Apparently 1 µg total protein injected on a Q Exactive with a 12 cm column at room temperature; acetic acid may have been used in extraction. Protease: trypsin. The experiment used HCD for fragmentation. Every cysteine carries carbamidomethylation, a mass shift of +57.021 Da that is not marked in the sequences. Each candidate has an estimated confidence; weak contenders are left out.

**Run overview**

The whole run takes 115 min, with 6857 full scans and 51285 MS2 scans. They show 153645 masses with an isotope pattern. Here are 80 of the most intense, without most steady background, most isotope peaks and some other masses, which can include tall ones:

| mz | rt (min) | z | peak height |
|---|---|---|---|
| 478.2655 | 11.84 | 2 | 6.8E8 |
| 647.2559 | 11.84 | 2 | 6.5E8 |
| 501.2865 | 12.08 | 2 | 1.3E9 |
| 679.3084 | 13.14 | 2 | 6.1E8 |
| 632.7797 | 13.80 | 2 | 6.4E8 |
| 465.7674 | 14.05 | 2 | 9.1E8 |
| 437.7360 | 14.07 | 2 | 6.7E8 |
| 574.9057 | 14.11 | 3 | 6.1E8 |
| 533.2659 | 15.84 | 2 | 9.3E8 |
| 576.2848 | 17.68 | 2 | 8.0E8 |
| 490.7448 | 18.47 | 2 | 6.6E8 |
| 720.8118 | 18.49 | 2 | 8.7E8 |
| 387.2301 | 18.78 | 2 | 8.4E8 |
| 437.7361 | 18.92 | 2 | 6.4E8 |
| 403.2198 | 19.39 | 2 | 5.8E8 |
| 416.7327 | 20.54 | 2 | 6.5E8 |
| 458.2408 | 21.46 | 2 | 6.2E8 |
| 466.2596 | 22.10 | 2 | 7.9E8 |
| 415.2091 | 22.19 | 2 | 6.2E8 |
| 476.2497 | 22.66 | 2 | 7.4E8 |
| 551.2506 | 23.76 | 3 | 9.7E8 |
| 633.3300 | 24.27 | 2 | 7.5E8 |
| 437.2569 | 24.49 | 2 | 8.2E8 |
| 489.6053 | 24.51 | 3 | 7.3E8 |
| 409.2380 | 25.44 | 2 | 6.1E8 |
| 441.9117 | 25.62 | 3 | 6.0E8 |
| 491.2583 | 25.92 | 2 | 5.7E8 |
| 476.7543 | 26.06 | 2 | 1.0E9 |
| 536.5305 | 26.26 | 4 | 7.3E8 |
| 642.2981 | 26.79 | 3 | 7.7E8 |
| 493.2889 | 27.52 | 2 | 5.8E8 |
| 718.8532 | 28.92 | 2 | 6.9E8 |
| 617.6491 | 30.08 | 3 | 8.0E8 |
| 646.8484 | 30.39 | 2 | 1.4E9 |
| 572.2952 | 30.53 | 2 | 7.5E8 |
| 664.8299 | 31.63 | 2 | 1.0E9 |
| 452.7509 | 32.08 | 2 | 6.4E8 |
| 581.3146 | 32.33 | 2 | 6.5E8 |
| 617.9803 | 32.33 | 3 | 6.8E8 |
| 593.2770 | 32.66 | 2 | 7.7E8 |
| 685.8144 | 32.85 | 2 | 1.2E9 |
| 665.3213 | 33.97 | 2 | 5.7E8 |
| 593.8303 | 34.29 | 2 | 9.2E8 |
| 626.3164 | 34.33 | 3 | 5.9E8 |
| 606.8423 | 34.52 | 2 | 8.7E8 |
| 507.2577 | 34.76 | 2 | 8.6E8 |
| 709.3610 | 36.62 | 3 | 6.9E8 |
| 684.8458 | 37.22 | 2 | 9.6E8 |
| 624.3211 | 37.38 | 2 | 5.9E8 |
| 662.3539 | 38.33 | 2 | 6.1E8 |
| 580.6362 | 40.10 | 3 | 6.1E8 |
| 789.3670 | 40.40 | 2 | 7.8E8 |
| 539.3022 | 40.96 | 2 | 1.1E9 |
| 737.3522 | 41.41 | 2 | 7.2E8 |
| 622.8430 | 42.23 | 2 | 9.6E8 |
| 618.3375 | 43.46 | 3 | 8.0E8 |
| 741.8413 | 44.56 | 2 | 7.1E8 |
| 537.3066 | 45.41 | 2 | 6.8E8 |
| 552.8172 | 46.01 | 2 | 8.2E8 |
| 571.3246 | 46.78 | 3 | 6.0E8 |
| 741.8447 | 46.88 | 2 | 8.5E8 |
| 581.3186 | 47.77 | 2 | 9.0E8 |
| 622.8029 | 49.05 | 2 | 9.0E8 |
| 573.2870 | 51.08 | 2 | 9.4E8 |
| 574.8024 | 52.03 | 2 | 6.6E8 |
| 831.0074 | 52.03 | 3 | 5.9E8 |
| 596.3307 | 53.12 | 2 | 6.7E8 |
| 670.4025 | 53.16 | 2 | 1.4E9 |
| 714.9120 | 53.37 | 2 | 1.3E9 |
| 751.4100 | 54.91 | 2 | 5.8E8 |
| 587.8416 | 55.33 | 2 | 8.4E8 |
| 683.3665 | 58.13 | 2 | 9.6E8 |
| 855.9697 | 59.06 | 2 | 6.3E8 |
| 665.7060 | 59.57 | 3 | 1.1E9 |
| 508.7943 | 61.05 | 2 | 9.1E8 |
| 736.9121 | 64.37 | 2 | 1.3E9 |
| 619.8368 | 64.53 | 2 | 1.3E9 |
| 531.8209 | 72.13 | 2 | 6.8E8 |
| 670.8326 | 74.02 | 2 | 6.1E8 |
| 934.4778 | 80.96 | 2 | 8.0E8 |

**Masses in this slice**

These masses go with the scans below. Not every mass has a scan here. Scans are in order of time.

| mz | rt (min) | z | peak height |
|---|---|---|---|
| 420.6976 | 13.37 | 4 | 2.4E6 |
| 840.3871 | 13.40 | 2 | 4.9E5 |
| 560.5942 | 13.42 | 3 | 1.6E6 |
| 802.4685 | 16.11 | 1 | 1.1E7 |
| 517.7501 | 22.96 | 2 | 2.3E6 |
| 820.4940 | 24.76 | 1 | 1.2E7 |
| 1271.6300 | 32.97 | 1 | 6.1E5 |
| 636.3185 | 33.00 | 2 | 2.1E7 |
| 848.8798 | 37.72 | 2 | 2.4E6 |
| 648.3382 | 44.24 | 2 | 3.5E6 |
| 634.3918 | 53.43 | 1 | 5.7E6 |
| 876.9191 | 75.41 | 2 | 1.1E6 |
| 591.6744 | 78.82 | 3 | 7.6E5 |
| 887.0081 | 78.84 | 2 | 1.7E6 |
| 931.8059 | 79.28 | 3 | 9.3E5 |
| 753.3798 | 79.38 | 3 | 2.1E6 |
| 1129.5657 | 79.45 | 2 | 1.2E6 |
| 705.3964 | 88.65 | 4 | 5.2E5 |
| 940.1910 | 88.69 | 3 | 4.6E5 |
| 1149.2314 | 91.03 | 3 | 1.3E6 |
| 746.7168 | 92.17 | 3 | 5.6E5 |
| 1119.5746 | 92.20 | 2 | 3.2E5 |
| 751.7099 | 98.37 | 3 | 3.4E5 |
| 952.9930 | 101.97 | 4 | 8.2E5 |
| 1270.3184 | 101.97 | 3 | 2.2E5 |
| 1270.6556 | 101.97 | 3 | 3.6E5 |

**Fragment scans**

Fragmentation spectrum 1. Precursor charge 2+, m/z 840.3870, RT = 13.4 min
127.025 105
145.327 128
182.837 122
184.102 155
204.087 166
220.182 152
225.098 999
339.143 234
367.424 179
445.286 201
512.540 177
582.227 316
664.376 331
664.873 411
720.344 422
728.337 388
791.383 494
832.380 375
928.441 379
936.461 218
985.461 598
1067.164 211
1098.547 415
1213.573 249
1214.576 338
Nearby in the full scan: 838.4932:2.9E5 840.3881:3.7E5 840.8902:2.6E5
Assignments:
| m/z | ion |
|---|---|
| 720.344 | y6 |
| 791.383 | y7 |
| 928.441 | y8 |
| 985.461 | y9 |
| 1098.547 | y10 |
| 1213.573 | y11 |
| 728.337 | y13^2 |
| 225.098 | b2 |
| 339.143 | b3 |
| 582.227 | b5 |
| 1214.576 | y11+i |
Sequence: SHNQDLGHAGSCLQR
ID confidence: very high

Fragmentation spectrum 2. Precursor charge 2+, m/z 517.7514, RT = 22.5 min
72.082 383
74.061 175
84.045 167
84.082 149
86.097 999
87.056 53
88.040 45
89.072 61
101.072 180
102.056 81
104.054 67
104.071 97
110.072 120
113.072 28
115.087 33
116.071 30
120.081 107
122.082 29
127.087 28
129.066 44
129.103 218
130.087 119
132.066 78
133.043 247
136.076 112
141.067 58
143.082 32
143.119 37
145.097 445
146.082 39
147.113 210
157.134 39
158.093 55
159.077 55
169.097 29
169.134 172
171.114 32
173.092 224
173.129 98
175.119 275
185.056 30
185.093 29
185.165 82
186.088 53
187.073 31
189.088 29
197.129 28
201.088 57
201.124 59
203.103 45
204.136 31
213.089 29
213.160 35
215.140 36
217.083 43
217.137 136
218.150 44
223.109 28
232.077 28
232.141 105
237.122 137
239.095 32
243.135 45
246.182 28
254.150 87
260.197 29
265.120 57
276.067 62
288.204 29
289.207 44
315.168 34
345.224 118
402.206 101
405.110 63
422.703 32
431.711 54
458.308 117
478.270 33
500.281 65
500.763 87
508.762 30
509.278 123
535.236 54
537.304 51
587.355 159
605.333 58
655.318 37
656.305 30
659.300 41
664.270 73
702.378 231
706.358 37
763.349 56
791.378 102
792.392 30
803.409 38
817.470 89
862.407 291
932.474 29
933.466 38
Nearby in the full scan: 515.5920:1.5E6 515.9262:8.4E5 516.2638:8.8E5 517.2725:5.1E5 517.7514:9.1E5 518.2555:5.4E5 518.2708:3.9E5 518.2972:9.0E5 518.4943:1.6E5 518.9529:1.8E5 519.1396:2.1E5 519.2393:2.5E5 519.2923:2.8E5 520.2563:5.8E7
Assignments:
| m/z | ion |
|---|---|
| 175.119 | y1 |
| 232.141 | y2 |
| 345.224 | y3 |
| 458.308 | y4 |
| 587.355 | y5 |
| 702.378 | y6 |
| 862.407 | y7 |
| 431.711 | y7^2 |
| 173.092 | b2 |
| 158.093 | y1-17 |
| 422.703 | y7-18^2 |
| 74.061 | a1 |
| 145.097 | a2 |
| 405.110 | CDE internal |
| 84.045 | Imm-E-18 |
| 86.097 | Imm-L/I |
| 88.040 | Imm-D |
| 102.056 | Imm-E |
| 133.043 | Imm-C(cam) |
Sequence: TACDEIIGR
ID confidence: very high

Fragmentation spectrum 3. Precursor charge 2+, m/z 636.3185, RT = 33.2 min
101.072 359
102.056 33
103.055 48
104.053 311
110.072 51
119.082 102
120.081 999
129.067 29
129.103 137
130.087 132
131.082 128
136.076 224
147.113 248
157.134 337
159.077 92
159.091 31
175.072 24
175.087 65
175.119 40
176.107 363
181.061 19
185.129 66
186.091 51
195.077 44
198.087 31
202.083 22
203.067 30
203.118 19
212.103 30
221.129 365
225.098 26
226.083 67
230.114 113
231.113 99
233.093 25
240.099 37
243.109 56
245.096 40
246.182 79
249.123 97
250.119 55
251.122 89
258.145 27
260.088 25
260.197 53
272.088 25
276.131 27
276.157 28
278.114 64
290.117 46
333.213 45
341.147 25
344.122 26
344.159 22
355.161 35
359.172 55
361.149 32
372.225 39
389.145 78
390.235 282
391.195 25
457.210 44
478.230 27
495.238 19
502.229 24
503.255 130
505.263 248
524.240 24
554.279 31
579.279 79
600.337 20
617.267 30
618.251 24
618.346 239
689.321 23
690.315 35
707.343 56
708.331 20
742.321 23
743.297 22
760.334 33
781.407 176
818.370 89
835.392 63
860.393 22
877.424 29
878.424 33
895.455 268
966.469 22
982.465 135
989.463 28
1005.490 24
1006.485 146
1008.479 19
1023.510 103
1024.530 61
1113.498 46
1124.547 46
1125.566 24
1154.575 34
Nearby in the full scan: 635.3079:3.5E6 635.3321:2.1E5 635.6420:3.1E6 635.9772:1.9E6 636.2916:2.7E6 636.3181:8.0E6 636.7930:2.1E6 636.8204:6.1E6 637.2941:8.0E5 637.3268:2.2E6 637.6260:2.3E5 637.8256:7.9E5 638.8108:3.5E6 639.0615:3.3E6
Assignments:
| m/z | ion |
|---|---|
| 147.113 | y1 |
| 246.182 | y2 |
| 333.213 | y3 |
| 390.235 | y4 |
| 505.263 | y5 |
| 618.346 | y6 |
| 781.407 | y7 |
| 895.455 | y8 |
| 1023.510 | y9 |
| 249.123 | b2 |
| 129.103 | y1-18 |
| 130.087 | y1-17 |
| 372.225 | y4-18 |
| 600.337 | y6-18 |
| 878.424 | y8-17 |
| 1006.485 | y9-17 |
| 503.255 | y9-18^2 |
| 231.113 | b2-18 |
| 359.172 | b3-18 |
| 221.129 | a2 |
| 212.103 | TQ-18 internal |
| 230.114 | TQ internal |
| 243.109 | QN internal |
| 250.119 | NY-28 internal |
| 260.088 | DGS internal |
| 278.114 | NY internal |
| 344.159 | TQN internal |
| 391.195 | NYL internal |
| 101.072 | Imm-Q |
| 120.081 | Imm-F |
| 136.076 | Imm-Y |
Sequence: FTQNYLDGSVK
ID confidence: very high

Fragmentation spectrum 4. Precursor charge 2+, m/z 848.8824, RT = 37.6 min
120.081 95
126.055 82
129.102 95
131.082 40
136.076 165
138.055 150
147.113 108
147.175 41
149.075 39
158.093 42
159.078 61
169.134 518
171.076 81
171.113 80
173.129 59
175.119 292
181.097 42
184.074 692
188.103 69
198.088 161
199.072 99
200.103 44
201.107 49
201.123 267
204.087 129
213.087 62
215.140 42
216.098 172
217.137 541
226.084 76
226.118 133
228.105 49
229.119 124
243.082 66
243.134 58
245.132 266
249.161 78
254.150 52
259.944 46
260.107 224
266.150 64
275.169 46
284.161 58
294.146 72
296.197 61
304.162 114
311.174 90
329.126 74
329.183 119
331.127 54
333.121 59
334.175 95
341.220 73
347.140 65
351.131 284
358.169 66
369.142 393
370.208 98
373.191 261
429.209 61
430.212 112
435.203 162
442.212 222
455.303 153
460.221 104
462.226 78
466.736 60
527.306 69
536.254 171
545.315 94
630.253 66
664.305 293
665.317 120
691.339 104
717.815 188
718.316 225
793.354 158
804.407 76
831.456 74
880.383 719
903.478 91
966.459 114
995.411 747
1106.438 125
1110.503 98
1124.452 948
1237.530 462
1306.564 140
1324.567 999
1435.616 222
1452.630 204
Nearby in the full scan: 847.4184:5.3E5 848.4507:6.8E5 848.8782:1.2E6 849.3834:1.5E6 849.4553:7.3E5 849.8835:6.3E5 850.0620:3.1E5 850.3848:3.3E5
Assignments:
| m/z | ion |
|---|---|
| 175.119 | y1 |
| 304.162 | y2 |
| 435.203 | y3 |
| 536.254 | y4 |
| 664.305 | y5 |
| 793.354 | y6 |
| 880.383 | y7 |
| 995.411 | y8 |
| 1124.452 | y9 |
| 1237.530 | y10 |
| 1324.567 | y11 |
| 1452.630 | y12 |
| 245.132 | b2 |
| 373.191 | b3 |
| 460.221 | b4 |
| 158.093 | y1-17 |
| 1106.438 | y9-18 |
| 1306.564 | y11-18 |
| 1435.616 | y12-17 |
| 717.815 | y12-18^2 |
| 442.212 | b4-18 |
| 217.137 | a2 |
| 173.129 | SL-28 internal |
| 188.103 | QS-28 internal |
| 198.088 | QS-18 internal |
| 201.123 | SL internal |
| 215.140 | LE-28 internal |
| 216.098 | QS internal |
| 243.134 | LE internal |
| 260.107 | MQ internal |
| 311.174 | QSL-18 internal |
| 329.126 | MQS-18 internal |
| 329.183 | QSL internal |
| 347.140 | MQS internal |
| 718.316 | y12-18^2+i |
Sequence: LMQSLEDSEQTMER
ID confidence: very high

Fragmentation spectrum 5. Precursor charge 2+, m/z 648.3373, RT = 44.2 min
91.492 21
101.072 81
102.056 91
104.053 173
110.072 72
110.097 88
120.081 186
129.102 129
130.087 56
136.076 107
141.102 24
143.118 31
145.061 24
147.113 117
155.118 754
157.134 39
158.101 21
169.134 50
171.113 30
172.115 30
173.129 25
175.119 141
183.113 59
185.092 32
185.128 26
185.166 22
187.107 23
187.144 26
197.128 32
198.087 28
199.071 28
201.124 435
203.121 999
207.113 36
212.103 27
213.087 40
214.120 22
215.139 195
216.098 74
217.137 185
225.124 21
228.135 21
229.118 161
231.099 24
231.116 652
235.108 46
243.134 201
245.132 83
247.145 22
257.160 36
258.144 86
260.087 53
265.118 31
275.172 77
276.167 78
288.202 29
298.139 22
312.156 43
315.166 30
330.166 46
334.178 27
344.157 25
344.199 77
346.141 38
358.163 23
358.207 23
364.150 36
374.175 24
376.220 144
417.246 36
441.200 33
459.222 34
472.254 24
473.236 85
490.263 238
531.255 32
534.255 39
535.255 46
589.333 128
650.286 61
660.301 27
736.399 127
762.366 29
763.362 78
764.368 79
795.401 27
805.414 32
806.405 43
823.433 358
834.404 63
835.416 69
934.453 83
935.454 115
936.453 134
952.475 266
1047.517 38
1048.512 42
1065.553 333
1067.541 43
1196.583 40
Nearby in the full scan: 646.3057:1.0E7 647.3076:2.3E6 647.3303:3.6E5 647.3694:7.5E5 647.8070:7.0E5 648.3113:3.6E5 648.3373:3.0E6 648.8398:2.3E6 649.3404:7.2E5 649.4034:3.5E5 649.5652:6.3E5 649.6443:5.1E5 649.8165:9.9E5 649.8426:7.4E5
Assignments:
| m/z | ion |
|---|---|
| 147.113 | y1 |
| 275.172 | y2 |
| 376.220 | y3 |
| 490.263 | y4 |
| 589.333 | y5 |
| 736.399 | y6 |
| 823.433 | y7 |
| 952.475 | y8 |
| 1065.553 | y9 |
| 231.116 | b2 |
| 344.199 | b3 |
| 806.405 | b7 |
| 129.102 | y1-18 |
| 130.087 | y1-17 |
| 257.160 | y2-18 |
| 258.144 | y2-17 |
| 358.207 | y3-18 |
| 472.254 | y4-18 |
| 805.414 | y7-18 |
| 934.453 | y8-18 |
| 935.454 | y8-17 |
| 203.121 | a2 |
| 198.087 | NT-18 internal |
| 207.113 | SF-28 internal |
| 214.120 | VN internal |
| 215.139 | LE-28 internal |
| 216.098 | NT internal |
| 217.137 | ML-28 internal |
| 225.124 | LE-18 internal |
| 235.108 | SF internal |
| 243.134 | LE internal |
| 245.132 | ML internal |
| 247.145 | FV internal |
| 312.156 | LES-18 internal |
| 315.166 | VNT internal |
| 330.166 | LES internal |
| 334.178 | SFV internal |
| 344.157 | NTQ internal |
| 346.141 | ESF-18 internal |
| 364.150 | ESF internal |
| 374.175 | MLE internal |
| 101.072 | Imm-Q |
| 102.056 | Imm-E |
| 104.053 | Imm-M |
| 120.081 | Imm-F |
| 936.453 | y8-17+i |
Sequence: VMLESFVNTQK
ID confidence: very high

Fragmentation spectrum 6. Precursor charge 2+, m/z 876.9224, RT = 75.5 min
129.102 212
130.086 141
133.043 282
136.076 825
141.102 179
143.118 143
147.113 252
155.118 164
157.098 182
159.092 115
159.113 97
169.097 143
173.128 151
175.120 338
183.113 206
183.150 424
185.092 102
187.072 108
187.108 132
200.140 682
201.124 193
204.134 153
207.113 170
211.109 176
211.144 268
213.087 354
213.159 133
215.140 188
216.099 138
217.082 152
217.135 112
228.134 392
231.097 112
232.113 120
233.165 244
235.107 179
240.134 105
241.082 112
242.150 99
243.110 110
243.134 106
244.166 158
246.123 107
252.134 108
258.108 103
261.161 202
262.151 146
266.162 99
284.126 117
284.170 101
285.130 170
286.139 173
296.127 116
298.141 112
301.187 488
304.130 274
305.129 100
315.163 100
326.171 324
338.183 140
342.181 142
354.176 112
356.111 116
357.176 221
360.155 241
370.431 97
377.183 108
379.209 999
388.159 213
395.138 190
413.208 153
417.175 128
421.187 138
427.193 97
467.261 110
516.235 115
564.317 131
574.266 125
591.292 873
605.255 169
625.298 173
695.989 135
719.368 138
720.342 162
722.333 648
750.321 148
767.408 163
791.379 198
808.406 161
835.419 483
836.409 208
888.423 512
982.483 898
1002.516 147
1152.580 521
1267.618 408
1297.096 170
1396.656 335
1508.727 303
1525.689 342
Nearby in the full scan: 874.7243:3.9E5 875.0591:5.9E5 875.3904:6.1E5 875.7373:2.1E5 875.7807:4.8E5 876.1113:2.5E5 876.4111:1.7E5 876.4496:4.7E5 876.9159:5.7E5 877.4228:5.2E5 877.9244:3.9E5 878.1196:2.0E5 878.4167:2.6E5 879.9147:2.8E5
Assignments:
| m/z | ion |
|---|---|
| 175.120 | y1 |
| 379.209 | y3 |
| 591.292 | y5 |
| 722.333 | y6 |
| 835.419 | y7 |
| 982.483 | y8 |
| 1152.580 | y10 |
| 1267.618 | y11 |
| 1396.656 | y12 |
| 1525.689 | y13 |
| 228.134 | b2 |
| 357.176 | b3 |
| 574.266 | y5-17 |
| 625.298 | y11-18^2 |
| 211.109 | b2-17 |
| 200.140 | a2 |
| 286.139 | DGL internal |
| 417.175 | PDGF internal |
Sequence: NLEEDGLFLMPDGFR
ID confidence: very high

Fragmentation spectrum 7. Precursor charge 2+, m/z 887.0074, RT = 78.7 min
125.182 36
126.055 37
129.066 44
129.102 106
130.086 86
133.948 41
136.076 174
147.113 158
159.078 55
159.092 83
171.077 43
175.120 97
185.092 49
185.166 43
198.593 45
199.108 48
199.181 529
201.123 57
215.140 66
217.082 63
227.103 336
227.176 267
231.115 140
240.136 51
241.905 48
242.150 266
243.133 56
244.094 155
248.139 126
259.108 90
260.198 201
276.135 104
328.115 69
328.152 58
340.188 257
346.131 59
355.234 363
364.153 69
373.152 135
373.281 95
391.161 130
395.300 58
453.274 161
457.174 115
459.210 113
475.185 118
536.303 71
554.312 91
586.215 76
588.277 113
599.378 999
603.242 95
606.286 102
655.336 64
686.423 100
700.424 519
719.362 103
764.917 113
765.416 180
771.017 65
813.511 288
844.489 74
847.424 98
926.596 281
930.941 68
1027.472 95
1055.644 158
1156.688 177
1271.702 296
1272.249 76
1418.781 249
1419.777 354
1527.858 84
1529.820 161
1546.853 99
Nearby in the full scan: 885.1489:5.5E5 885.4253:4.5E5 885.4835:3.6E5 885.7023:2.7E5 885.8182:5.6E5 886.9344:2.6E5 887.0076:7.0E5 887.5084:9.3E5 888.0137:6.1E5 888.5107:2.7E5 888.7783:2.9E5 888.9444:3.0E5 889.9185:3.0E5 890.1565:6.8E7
Assignments:
| m/z | ion |
|---|---|
| 147.113 | y1 |
| 260.198 | y2 |
| 373.281 | y3 |
| 599.378 | y5 |
| 700.424 | y6 |
| 813.511 | y7 |
| 926.596 | y8 |
| 1055.644 | y9 |
| 1156.688 | y10 |
| 1418.781 | y12 |
| 1546.853 | y13 |
| 227.176 | b2 |
| 355.234 | b3 |
| 847.424 | b7 |
| 1271.702 | b11 |
| 129.102 | y1-18 |
| 130.086 | y1-17 |
| 1529.820 | y13-17 |
| 764.917 | y13-18^2 |
| 765.416 | y13-17^2 |
| 199.181 | a2 |
| 199.108 | TP internal |
| 215.140 | LT internal |
| 217.082 | DT internal |
| 227.103 | PE internal |
| 242.150 | LQ internal |
| 243.133 | EL internal |
| 248.139 | QF-28 internal |
| 276.135 | QF internal |
| 328.152 | TPE internal |
| 340.188 | PEI internal |
| 364.153 | FDT internal |
| 391.161 | QFD internal |
| 453.274 | PEIL internal |
| 459.210 | DTEL internal |
| 1419.777 | y12+i |
Sequence: ILQFDTELLTPEILK
ID confidence: very high

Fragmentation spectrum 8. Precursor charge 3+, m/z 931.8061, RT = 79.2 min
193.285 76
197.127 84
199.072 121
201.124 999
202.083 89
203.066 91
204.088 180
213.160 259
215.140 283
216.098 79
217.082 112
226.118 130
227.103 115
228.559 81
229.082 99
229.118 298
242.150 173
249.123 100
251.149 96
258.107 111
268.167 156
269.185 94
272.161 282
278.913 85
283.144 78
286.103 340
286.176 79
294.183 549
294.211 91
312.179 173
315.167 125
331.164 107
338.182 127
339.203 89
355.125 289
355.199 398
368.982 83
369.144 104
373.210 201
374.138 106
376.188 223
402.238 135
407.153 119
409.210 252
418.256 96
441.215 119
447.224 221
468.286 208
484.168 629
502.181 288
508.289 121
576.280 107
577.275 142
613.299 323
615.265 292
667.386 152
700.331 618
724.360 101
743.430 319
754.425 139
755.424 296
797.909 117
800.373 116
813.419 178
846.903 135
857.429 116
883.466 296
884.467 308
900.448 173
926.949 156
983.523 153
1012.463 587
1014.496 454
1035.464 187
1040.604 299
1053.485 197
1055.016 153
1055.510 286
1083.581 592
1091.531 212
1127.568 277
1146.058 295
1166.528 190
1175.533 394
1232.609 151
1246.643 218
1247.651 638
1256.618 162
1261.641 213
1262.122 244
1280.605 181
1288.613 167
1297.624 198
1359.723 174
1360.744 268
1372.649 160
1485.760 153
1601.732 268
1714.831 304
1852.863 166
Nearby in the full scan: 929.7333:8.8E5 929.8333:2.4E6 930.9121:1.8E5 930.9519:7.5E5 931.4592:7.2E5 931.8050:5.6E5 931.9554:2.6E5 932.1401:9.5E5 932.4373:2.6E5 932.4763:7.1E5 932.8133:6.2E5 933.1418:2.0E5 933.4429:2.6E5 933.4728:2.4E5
Assignments:
| m/z | ion |
|---|---|
| 294.183 | y2 |
| 409.210 | y3 |
| 613.299 | y5 |
| 700.331 | y6 |
| 813.419 | y7 |
| 900.448 | y8 |
| 1014.496 | y9 |
| 1127.568 | y10 |
| 1256.618 | y11 |
| 1601.732 | y14 |
| 1714.831 | y15 |
| 1055.016 | y19^2 |
| 1261.641 | y23^2 |
| 201.124 | b2 |
| 272.161 | b3 |
| 373.210 | b4 |
| 1146.058 | y21-17^2 |
| 355.199 | b4-18 |
| 468.286 | b5-18 |
| 667.386 | b7-18 |
| 216.098 | AGS internal |
| 268.167 | LAT-18 internal |
| 286.176 | LAT internal |
| 315.167 | INS internal |
| 338.182 | SLH internal |
| 1055.510 | y19^2+i |
Sequence: SLATLQAGSLHLTEDEINSISGFDFK
ID confidence: very high
Probable second peptide in the scan: DIFAEIYPEYEAEFK, charge 2, m/z 932.44; its peaks: b2 229.118, b3 376.188, b4 447.224, y8 1012.463, y9 1175.533, y10 1288.613

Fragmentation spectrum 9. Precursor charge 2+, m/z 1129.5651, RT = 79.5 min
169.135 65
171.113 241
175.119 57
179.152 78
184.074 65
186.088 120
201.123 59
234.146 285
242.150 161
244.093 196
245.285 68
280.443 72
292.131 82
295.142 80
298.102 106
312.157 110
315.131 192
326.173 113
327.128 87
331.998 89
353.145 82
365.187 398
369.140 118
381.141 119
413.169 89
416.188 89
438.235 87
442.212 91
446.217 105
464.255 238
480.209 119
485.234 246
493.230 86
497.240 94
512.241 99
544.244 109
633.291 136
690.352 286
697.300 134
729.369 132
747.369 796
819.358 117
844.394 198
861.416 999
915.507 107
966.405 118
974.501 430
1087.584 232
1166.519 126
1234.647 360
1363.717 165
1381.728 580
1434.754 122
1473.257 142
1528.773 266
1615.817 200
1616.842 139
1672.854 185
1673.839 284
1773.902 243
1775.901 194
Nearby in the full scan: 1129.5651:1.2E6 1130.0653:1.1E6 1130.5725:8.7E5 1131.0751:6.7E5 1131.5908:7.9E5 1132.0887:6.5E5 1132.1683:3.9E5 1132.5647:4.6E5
Assignments:
| m/z | ion |
|---|---|
| 234.146 | y2 |
| 365.187 | y3 |
| 464.255 | y4 |
| 690.352 | y6 |
| 747.369 | y7 |
| 861.416 | y8 |
| 974.501 | y9 |
| 1087.584 | y10 |
| 1234.647 | y11 |
| 1381.728 | y12 |
| 1528.773 | y13 |
| 1615.817 | y14 |
| 1672.854 | y15 |
| 1773.902 | y16 |
| 171.113 | b2 |
| 242.150 | b3 |
| 485.234 | b5 |
| 729.369 | y7-18 |
| 844.394 | y8-17 |
| 1363.717 | y12-18 |
| 186.088 | AN internal |
| 244.093 | NE internal |
| 292.131 | GSF internal |
| 315.131 | ANE internal |
| 326.173 | PEV internal |
| 442.212 | FFF internal |
| 544.244 | PEVMS internal |
Sequence: AVANETGSFFFLINGPEVMSK
ID confidence: very high

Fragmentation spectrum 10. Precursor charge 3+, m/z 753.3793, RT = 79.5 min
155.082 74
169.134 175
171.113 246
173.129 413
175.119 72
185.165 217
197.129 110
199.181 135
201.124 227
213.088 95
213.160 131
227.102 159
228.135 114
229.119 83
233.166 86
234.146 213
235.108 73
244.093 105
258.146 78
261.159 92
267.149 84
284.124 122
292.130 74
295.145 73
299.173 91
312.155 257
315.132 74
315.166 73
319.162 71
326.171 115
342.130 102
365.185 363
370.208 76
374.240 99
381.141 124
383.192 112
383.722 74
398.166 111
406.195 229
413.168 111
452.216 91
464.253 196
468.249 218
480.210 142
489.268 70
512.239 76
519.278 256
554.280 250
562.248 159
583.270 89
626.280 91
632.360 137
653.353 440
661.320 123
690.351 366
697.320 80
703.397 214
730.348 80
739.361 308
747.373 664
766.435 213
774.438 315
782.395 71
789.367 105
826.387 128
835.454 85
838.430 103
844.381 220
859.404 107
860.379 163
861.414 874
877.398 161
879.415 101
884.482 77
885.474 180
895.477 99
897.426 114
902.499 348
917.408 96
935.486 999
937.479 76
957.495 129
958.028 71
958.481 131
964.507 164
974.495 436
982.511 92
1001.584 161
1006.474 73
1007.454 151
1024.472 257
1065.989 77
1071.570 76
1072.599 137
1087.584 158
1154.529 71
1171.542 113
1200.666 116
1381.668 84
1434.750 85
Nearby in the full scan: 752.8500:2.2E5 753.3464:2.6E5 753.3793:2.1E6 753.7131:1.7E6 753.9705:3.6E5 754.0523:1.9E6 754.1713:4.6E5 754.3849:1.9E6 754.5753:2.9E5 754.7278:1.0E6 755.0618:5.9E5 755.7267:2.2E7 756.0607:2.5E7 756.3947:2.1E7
The same neutral mass as scan 9, at another charge and at about the same time. The peaks in common include that scan's y2, y3, y4, y6, y7, y8, y9 and y10.
Assignments:
| m/z | ion |
|---|---|
| 234.146 | y2 |
| 365.185 | y3 |
| 464.253 | y4 |
| 690.351 | y6 |
| 747.373 | y7 |
| 861.414 | y8 |
| 974.495 | y9 |
| 1087.584 | y10 |
| 171.113 | b2 |
| 730.348 | b8 |
| 877.398 | b9 |
| 1024.472 | b10 |
| 1171.542 | b11 |
| 844.381 | y8-17 |
| 626.280 | b7-17 |
| 859.404 | b9-18 |
| 860.379 | b9-17 |
| 1006.474 | b10-18 |
| 1007.454 | b10-17 |
| 1154.529 | b11-17 |
| 284.124 | GPE internal |
| 292.130 | GSF internal |
| 315.132 | ANE internal |
| 326.171 | PEV internal |
| 383.192 | GPEV internal |
| 398.166 | NGPE internal |
Sequence: AVANETGSFFFLINGPEVMSK
ID confidence: very high
Probable second peptide in the scan: SINPDEAVAYGAAVQAAILSGDK, charge 3, m/z 754.06; its peaks: b2 201.124, b3 315.166, y3 319.162, y4 406.195, y5 519.278, y6 632.360, y7 703.397, y8 774.438, b9 897.426, y9 902.499, y11 1072.599, y13 1200.666

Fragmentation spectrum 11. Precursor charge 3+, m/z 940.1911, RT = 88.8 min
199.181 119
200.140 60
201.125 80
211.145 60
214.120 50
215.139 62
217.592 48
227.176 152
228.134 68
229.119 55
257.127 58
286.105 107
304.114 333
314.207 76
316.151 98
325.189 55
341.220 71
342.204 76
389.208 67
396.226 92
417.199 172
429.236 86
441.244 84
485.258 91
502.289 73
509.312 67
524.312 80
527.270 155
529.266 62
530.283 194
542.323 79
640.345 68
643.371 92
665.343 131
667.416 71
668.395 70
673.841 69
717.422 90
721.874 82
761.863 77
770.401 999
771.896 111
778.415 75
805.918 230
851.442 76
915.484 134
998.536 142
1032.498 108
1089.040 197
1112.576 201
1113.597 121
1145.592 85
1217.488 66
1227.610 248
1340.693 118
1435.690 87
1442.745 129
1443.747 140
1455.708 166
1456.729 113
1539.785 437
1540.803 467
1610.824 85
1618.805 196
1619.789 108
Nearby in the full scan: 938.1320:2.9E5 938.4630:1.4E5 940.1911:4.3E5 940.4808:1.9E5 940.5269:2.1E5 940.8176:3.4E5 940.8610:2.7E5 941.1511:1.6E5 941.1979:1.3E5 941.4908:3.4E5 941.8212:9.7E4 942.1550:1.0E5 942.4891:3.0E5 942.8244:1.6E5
Assignments:
| m/z | ion |
|---|---|
| 665.343 | y6 |
| 778.415 | y7 |
| 915.484 | y8 |
| 1442.745 | y13 |
| 721.874 | y13^2 |
| 1539.785 | y14 |
| 770.401 | y14^2 |
| 1610.824 | y15 |
| 805.918 | y15^2 |
| 214.120 | b3 |
| 441.244 | b5 |
| 667.416 | b7 |
| 1227.610 | y11-17 |
| 257.127 | AAN internal |
| 314.207 | SIL internal |
| 316.151 | IDS internal |
| 341.220 | NIL internal |
| 342.204 | LID internal |
| 429.236 | LIDS internal |
| 1443.747 | y13+i |
Sequence: AAANILIDSILLAPPTSELHIFQGSAR
ID confidence: high
Probable second peptide in the scan: TSDLLLLMSNLYDIDNGSLTLSHQR, charge 3, m/z 940.48; its peaks: b3 304.114, b4 417.199, y4 527.270, b5 530.283, b6 643.371, y9 998.536, y10 1112.576, y12 1340.693

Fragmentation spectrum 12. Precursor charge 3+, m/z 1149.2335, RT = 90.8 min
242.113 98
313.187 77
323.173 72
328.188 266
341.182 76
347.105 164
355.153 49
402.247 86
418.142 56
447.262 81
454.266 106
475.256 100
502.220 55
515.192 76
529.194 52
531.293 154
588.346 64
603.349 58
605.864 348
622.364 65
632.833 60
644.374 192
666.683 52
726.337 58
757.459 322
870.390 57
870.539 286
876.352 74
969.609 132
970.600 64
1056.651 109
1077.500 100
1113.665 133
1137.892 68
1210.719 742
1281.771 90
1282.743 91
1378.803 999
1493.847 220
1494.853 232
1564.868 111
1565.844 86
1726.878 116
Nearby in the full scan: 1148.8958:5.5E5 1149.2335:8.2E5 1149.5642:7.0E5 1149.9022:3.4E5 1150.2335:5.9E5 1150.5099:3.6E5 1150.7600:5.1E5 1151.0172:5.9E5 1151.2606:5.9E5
Assignments:
| m/z | ion |
|---|---|
| 402.247 | y3 |
| 531.293 | y4 |
| 644.374 | y5 |
| 757.459 | y6 |
| 870.539 | y7 |
| 969.609 | y8 |
| 1056.651 | y9 |
| 1113.665 | y10 |
| 1210.719 | y11 |
| 605.864 | y11^2 |
| 1281.771 | y12 |
| 1378.803 | y13 |
| 1493.847 | y14 |
| 1564.868 | y15 |
| 328.188 | b3 |
| 475.256 | b4 |
| 588.346 | b5 |
| 1077.500 | b9 |
| 447.262 | a4 |
| 242.113 | PGS internal |
| 323.173 | PAPG internal |
| 341.182 | PGSV internal |
| 347.105 | CAD internal |
| 418.142 | ACAD internal |
| 454.266 | PGSVI internal |
| 1494.853 | y14+i |
Sequence: DVLFLDDCVGSEVEAACADPAPGSVILLENLR with an M+1 precursor
ID confidence: very high

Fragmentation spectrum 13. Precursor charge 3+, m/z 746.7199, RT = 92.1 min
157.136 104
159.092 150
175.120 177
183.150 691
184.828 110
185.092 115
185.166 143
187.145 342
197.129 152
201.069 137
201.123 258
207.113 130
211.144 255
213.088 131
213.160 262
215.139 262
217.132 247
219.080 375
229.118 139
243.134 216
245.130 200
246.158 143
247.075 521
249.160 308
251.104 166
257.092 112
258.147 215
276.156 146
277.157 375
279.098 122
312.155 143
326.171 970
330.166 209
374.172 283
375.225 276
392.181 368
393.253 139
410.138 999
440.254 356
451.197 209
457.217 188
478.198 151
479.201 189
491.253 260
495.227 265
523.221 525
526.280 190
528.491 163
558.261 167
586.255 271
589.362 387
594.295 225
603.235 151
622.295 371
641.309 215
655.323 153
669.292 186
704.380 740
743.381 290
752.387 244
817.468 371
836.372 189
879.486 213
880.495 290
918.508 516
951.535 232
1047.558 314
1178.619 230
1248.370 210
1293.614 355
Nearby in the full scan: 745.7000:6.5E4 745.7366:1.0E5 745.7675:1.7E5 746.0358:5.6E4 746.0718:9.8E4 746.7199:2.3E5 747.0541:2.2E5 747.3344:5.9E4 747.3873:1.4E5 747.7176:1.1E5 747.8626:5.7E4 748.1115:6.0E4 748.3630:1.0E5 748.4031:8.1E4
Assignments:
| m/z | ion |
|---|---|
| 276.156 | y2 |
| 375.225 | y3 |
| 589.362 | y5 |
| 704.380 | y6 |
| 817.468 | y7 |
| 918.508 | y8 |
| 1047.558 | y9 |
| 1178.619 | y10 |
| 1293.614 | y11 |
| 752.387 | y13^2 |
| 247.075 | b2 |
| 410.138 | b3 |
| 523.221 | b4 |
| 622.295 | b5 |
| 258.147 | y2-18 |
| 743.381 | y13-18^2 |
| 219.080 | a2 |
| 495.227 | a4 |
| 594.295 | a5 |
| 312.155 | TID-18 internal |
| 326.171 | PID internal |
| 330.166 | TID internal |
| 392.181 | DYI internal |
| 491.253 | DYIV internal |
| 586.255 | PIDME internal |
Sequence: MDYIVLPIDMETIDTLVEK
ID confidence: very high

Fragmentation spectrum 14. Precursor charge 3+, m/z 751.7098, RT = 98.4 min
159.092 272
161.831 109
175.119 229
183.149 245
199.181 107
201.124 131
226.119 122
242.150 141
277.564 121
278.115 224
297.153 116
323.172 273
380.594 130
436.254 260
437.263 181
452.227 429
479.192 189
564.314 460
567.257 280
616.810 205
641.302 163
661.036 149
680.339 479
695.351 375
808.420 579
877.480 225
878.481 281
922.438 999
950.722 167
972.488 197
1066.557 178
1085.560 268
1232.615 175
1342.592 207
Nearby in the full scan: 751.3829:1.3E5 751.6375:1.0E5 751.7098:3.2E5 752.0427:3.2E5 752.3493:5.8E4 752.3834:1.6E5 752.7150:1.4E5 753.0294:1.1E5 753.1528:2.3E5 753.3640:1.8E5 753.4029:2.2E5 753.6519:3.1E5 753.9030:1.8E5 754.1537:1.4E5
Assignments:
| m/z | ion |
|---|---|
| 175.119 | y1 |
| 452.227 | y3 |
| 567.257 | y4 |
| 680.339 | y5 |
| 922.438 | y7 |
| 323.172 | b4 |
| 436.254 | b5 |
| 564.314 | b6 |
| 695.351 | b7 |
| 1085.560 | b10 |
| 1232.615 | b11 |
| 226.119 | GPA internal |
| 242.150 | LQ internal |
| 278.115 | YN internal |
Sequence: PGPALQMIYNFVNQLDYNR
ID confidence: very high

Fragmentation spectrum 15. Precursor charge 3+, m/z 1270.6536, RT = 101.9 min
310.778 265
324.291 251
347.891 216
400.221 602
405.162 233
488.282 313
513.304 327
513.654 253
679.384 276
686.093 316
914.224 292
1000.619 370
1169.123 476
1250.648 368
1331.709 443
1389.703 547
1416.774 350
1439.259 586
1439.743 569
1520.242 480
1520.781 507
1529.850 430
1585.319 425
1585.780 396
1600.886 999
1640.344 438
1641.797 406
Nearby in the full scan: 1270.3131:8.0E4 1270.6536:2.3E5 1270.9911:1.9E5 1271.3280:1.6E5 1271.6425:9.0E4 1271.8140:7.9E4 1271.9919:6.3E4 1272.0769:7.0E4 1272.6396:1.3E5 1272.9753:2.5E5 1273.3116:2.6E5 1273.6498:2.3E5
Assignments:
| m/z | ion |
|---|---|
| 488.282 | y4 |
| 1416.774 | y13 |
| 1529.850 | y14 |
| 1600.886 | y15 |
| 1169.123 | y23^2 |
| 1250.648 | y24^2 |
| 1389.703 | y26^2 |
| 1439.259 | y27^2 |
| 1520.781 | y28^2 |
| 1585.319 | y29^2 |
| 400.221 | b4 |
| 513.304 | b5 |
| 1640.344 | y30-18^2 |
Sequence: AISQIQEYVDYYGGSGVQ(deam)HIALNTSDIITAIEALR
ID confidence: moderate

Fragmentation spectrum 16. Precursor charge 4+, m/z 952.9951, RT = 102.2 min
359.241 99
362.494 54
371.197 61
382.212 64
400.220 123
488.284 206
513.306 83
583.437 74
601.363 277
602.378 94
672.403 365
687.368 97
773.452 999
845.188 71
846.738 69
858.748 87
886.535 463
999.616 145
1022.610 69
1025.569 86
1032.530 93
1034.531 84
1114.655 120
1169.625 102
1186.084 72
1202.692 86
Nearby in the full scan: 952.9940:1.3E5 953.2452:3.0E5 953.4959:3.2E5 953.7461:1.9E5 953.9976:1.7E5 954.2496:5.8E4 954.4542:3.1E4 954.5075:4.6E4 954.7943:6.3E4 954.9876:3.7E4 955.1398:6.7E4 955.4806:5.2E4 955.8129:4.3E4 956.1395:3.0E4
Assignments:
| m/z | ion |
|---|---|
| 359.241 | y3 |
| 488.284 | y4 |
| 601.363 | y5 |
| 672.403 | y6 |
| 773.452 | y7 |
| 886.535 | y8 |
| 999.616 | y9 |
| 1114.655 | y10 |
| 400.220 | b4 |
| 513.306 | b5 |
| 1032.530 | b9 |
| 382.212 | b4-18 |
Sequence: AISQIQEYVDYYGGSGVQHIALNTSDIITAIEALR
ID confidence: high

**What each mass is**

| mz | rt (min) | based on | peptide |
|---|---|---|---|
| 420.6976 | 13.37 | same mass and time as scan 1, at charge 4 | SHNQDLGHAGSCLQR |
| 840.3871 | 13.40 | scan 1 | SHNQDLGHAGSCLQR |
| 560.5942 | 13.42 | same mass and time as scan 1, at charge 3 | SHNQDLGHAGSCLQR |
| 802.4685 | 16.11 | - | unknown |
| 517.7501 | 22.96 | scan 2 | TACDEIIGR |
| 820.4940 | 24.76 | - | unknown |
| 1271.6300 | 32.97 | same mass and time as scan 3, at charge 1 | FTQNYLDGSVK |
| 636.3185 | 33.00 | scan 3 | FTQNYLDGSVK |
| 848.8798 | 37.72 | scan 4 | LMQSLEDSEQTMER |
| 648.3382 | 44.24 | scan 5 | VMLESFVNTQK |
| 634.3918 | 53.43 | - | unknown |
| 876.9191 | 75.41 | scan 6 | NLEEDGLFLMPDGFR |
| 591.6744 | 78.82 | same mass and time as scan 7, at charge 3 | ILQFDTELLTPEILK |
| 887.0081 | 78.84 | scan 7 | ILQFDTELLTPEILK |
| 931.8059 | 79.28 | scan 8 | SLATLQAGSLHLTEDEINSISGFDFK |
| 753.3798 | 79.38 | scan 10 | AVANETGSFFFLINGPEVMSK |
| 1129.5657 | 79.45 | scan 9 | AVANETGSFFFLINGPEVMSK |
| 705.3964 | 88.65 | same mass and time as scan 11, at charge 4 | AAANILIDSILLAPPTSELHIFQGSAR |
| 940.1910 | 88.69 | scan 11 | AAANILIDSILLAPPTSELHIFQGSAR |
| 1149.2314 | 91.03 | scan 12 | DVLFLDDCVGSEVEAACADPAPGSVILLENLR with an M+1 precursor |
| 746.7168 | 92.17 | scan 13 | MDYIVLPIDMETIDTLVEK |
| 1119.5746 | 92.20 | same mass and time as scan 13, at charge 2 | MDYIVLPIDMETIDTLVEK |
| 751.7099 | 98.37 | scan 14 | PGPALQMIYNFVNQLDYNR |
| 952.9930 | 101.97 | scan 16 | AISQIQEYVDYYGGSGVQHIALNTSDIITAIEALR |
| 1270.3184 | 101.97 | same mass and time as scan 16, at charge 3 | AISQIQEYVDYYGGSGVQHIALNTSDIITAIEALR |
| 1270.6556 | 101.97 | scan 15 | AISQIQEYVDYYGGSGVQ(deam)HIALNTSDIITAIEALR (uncertain) |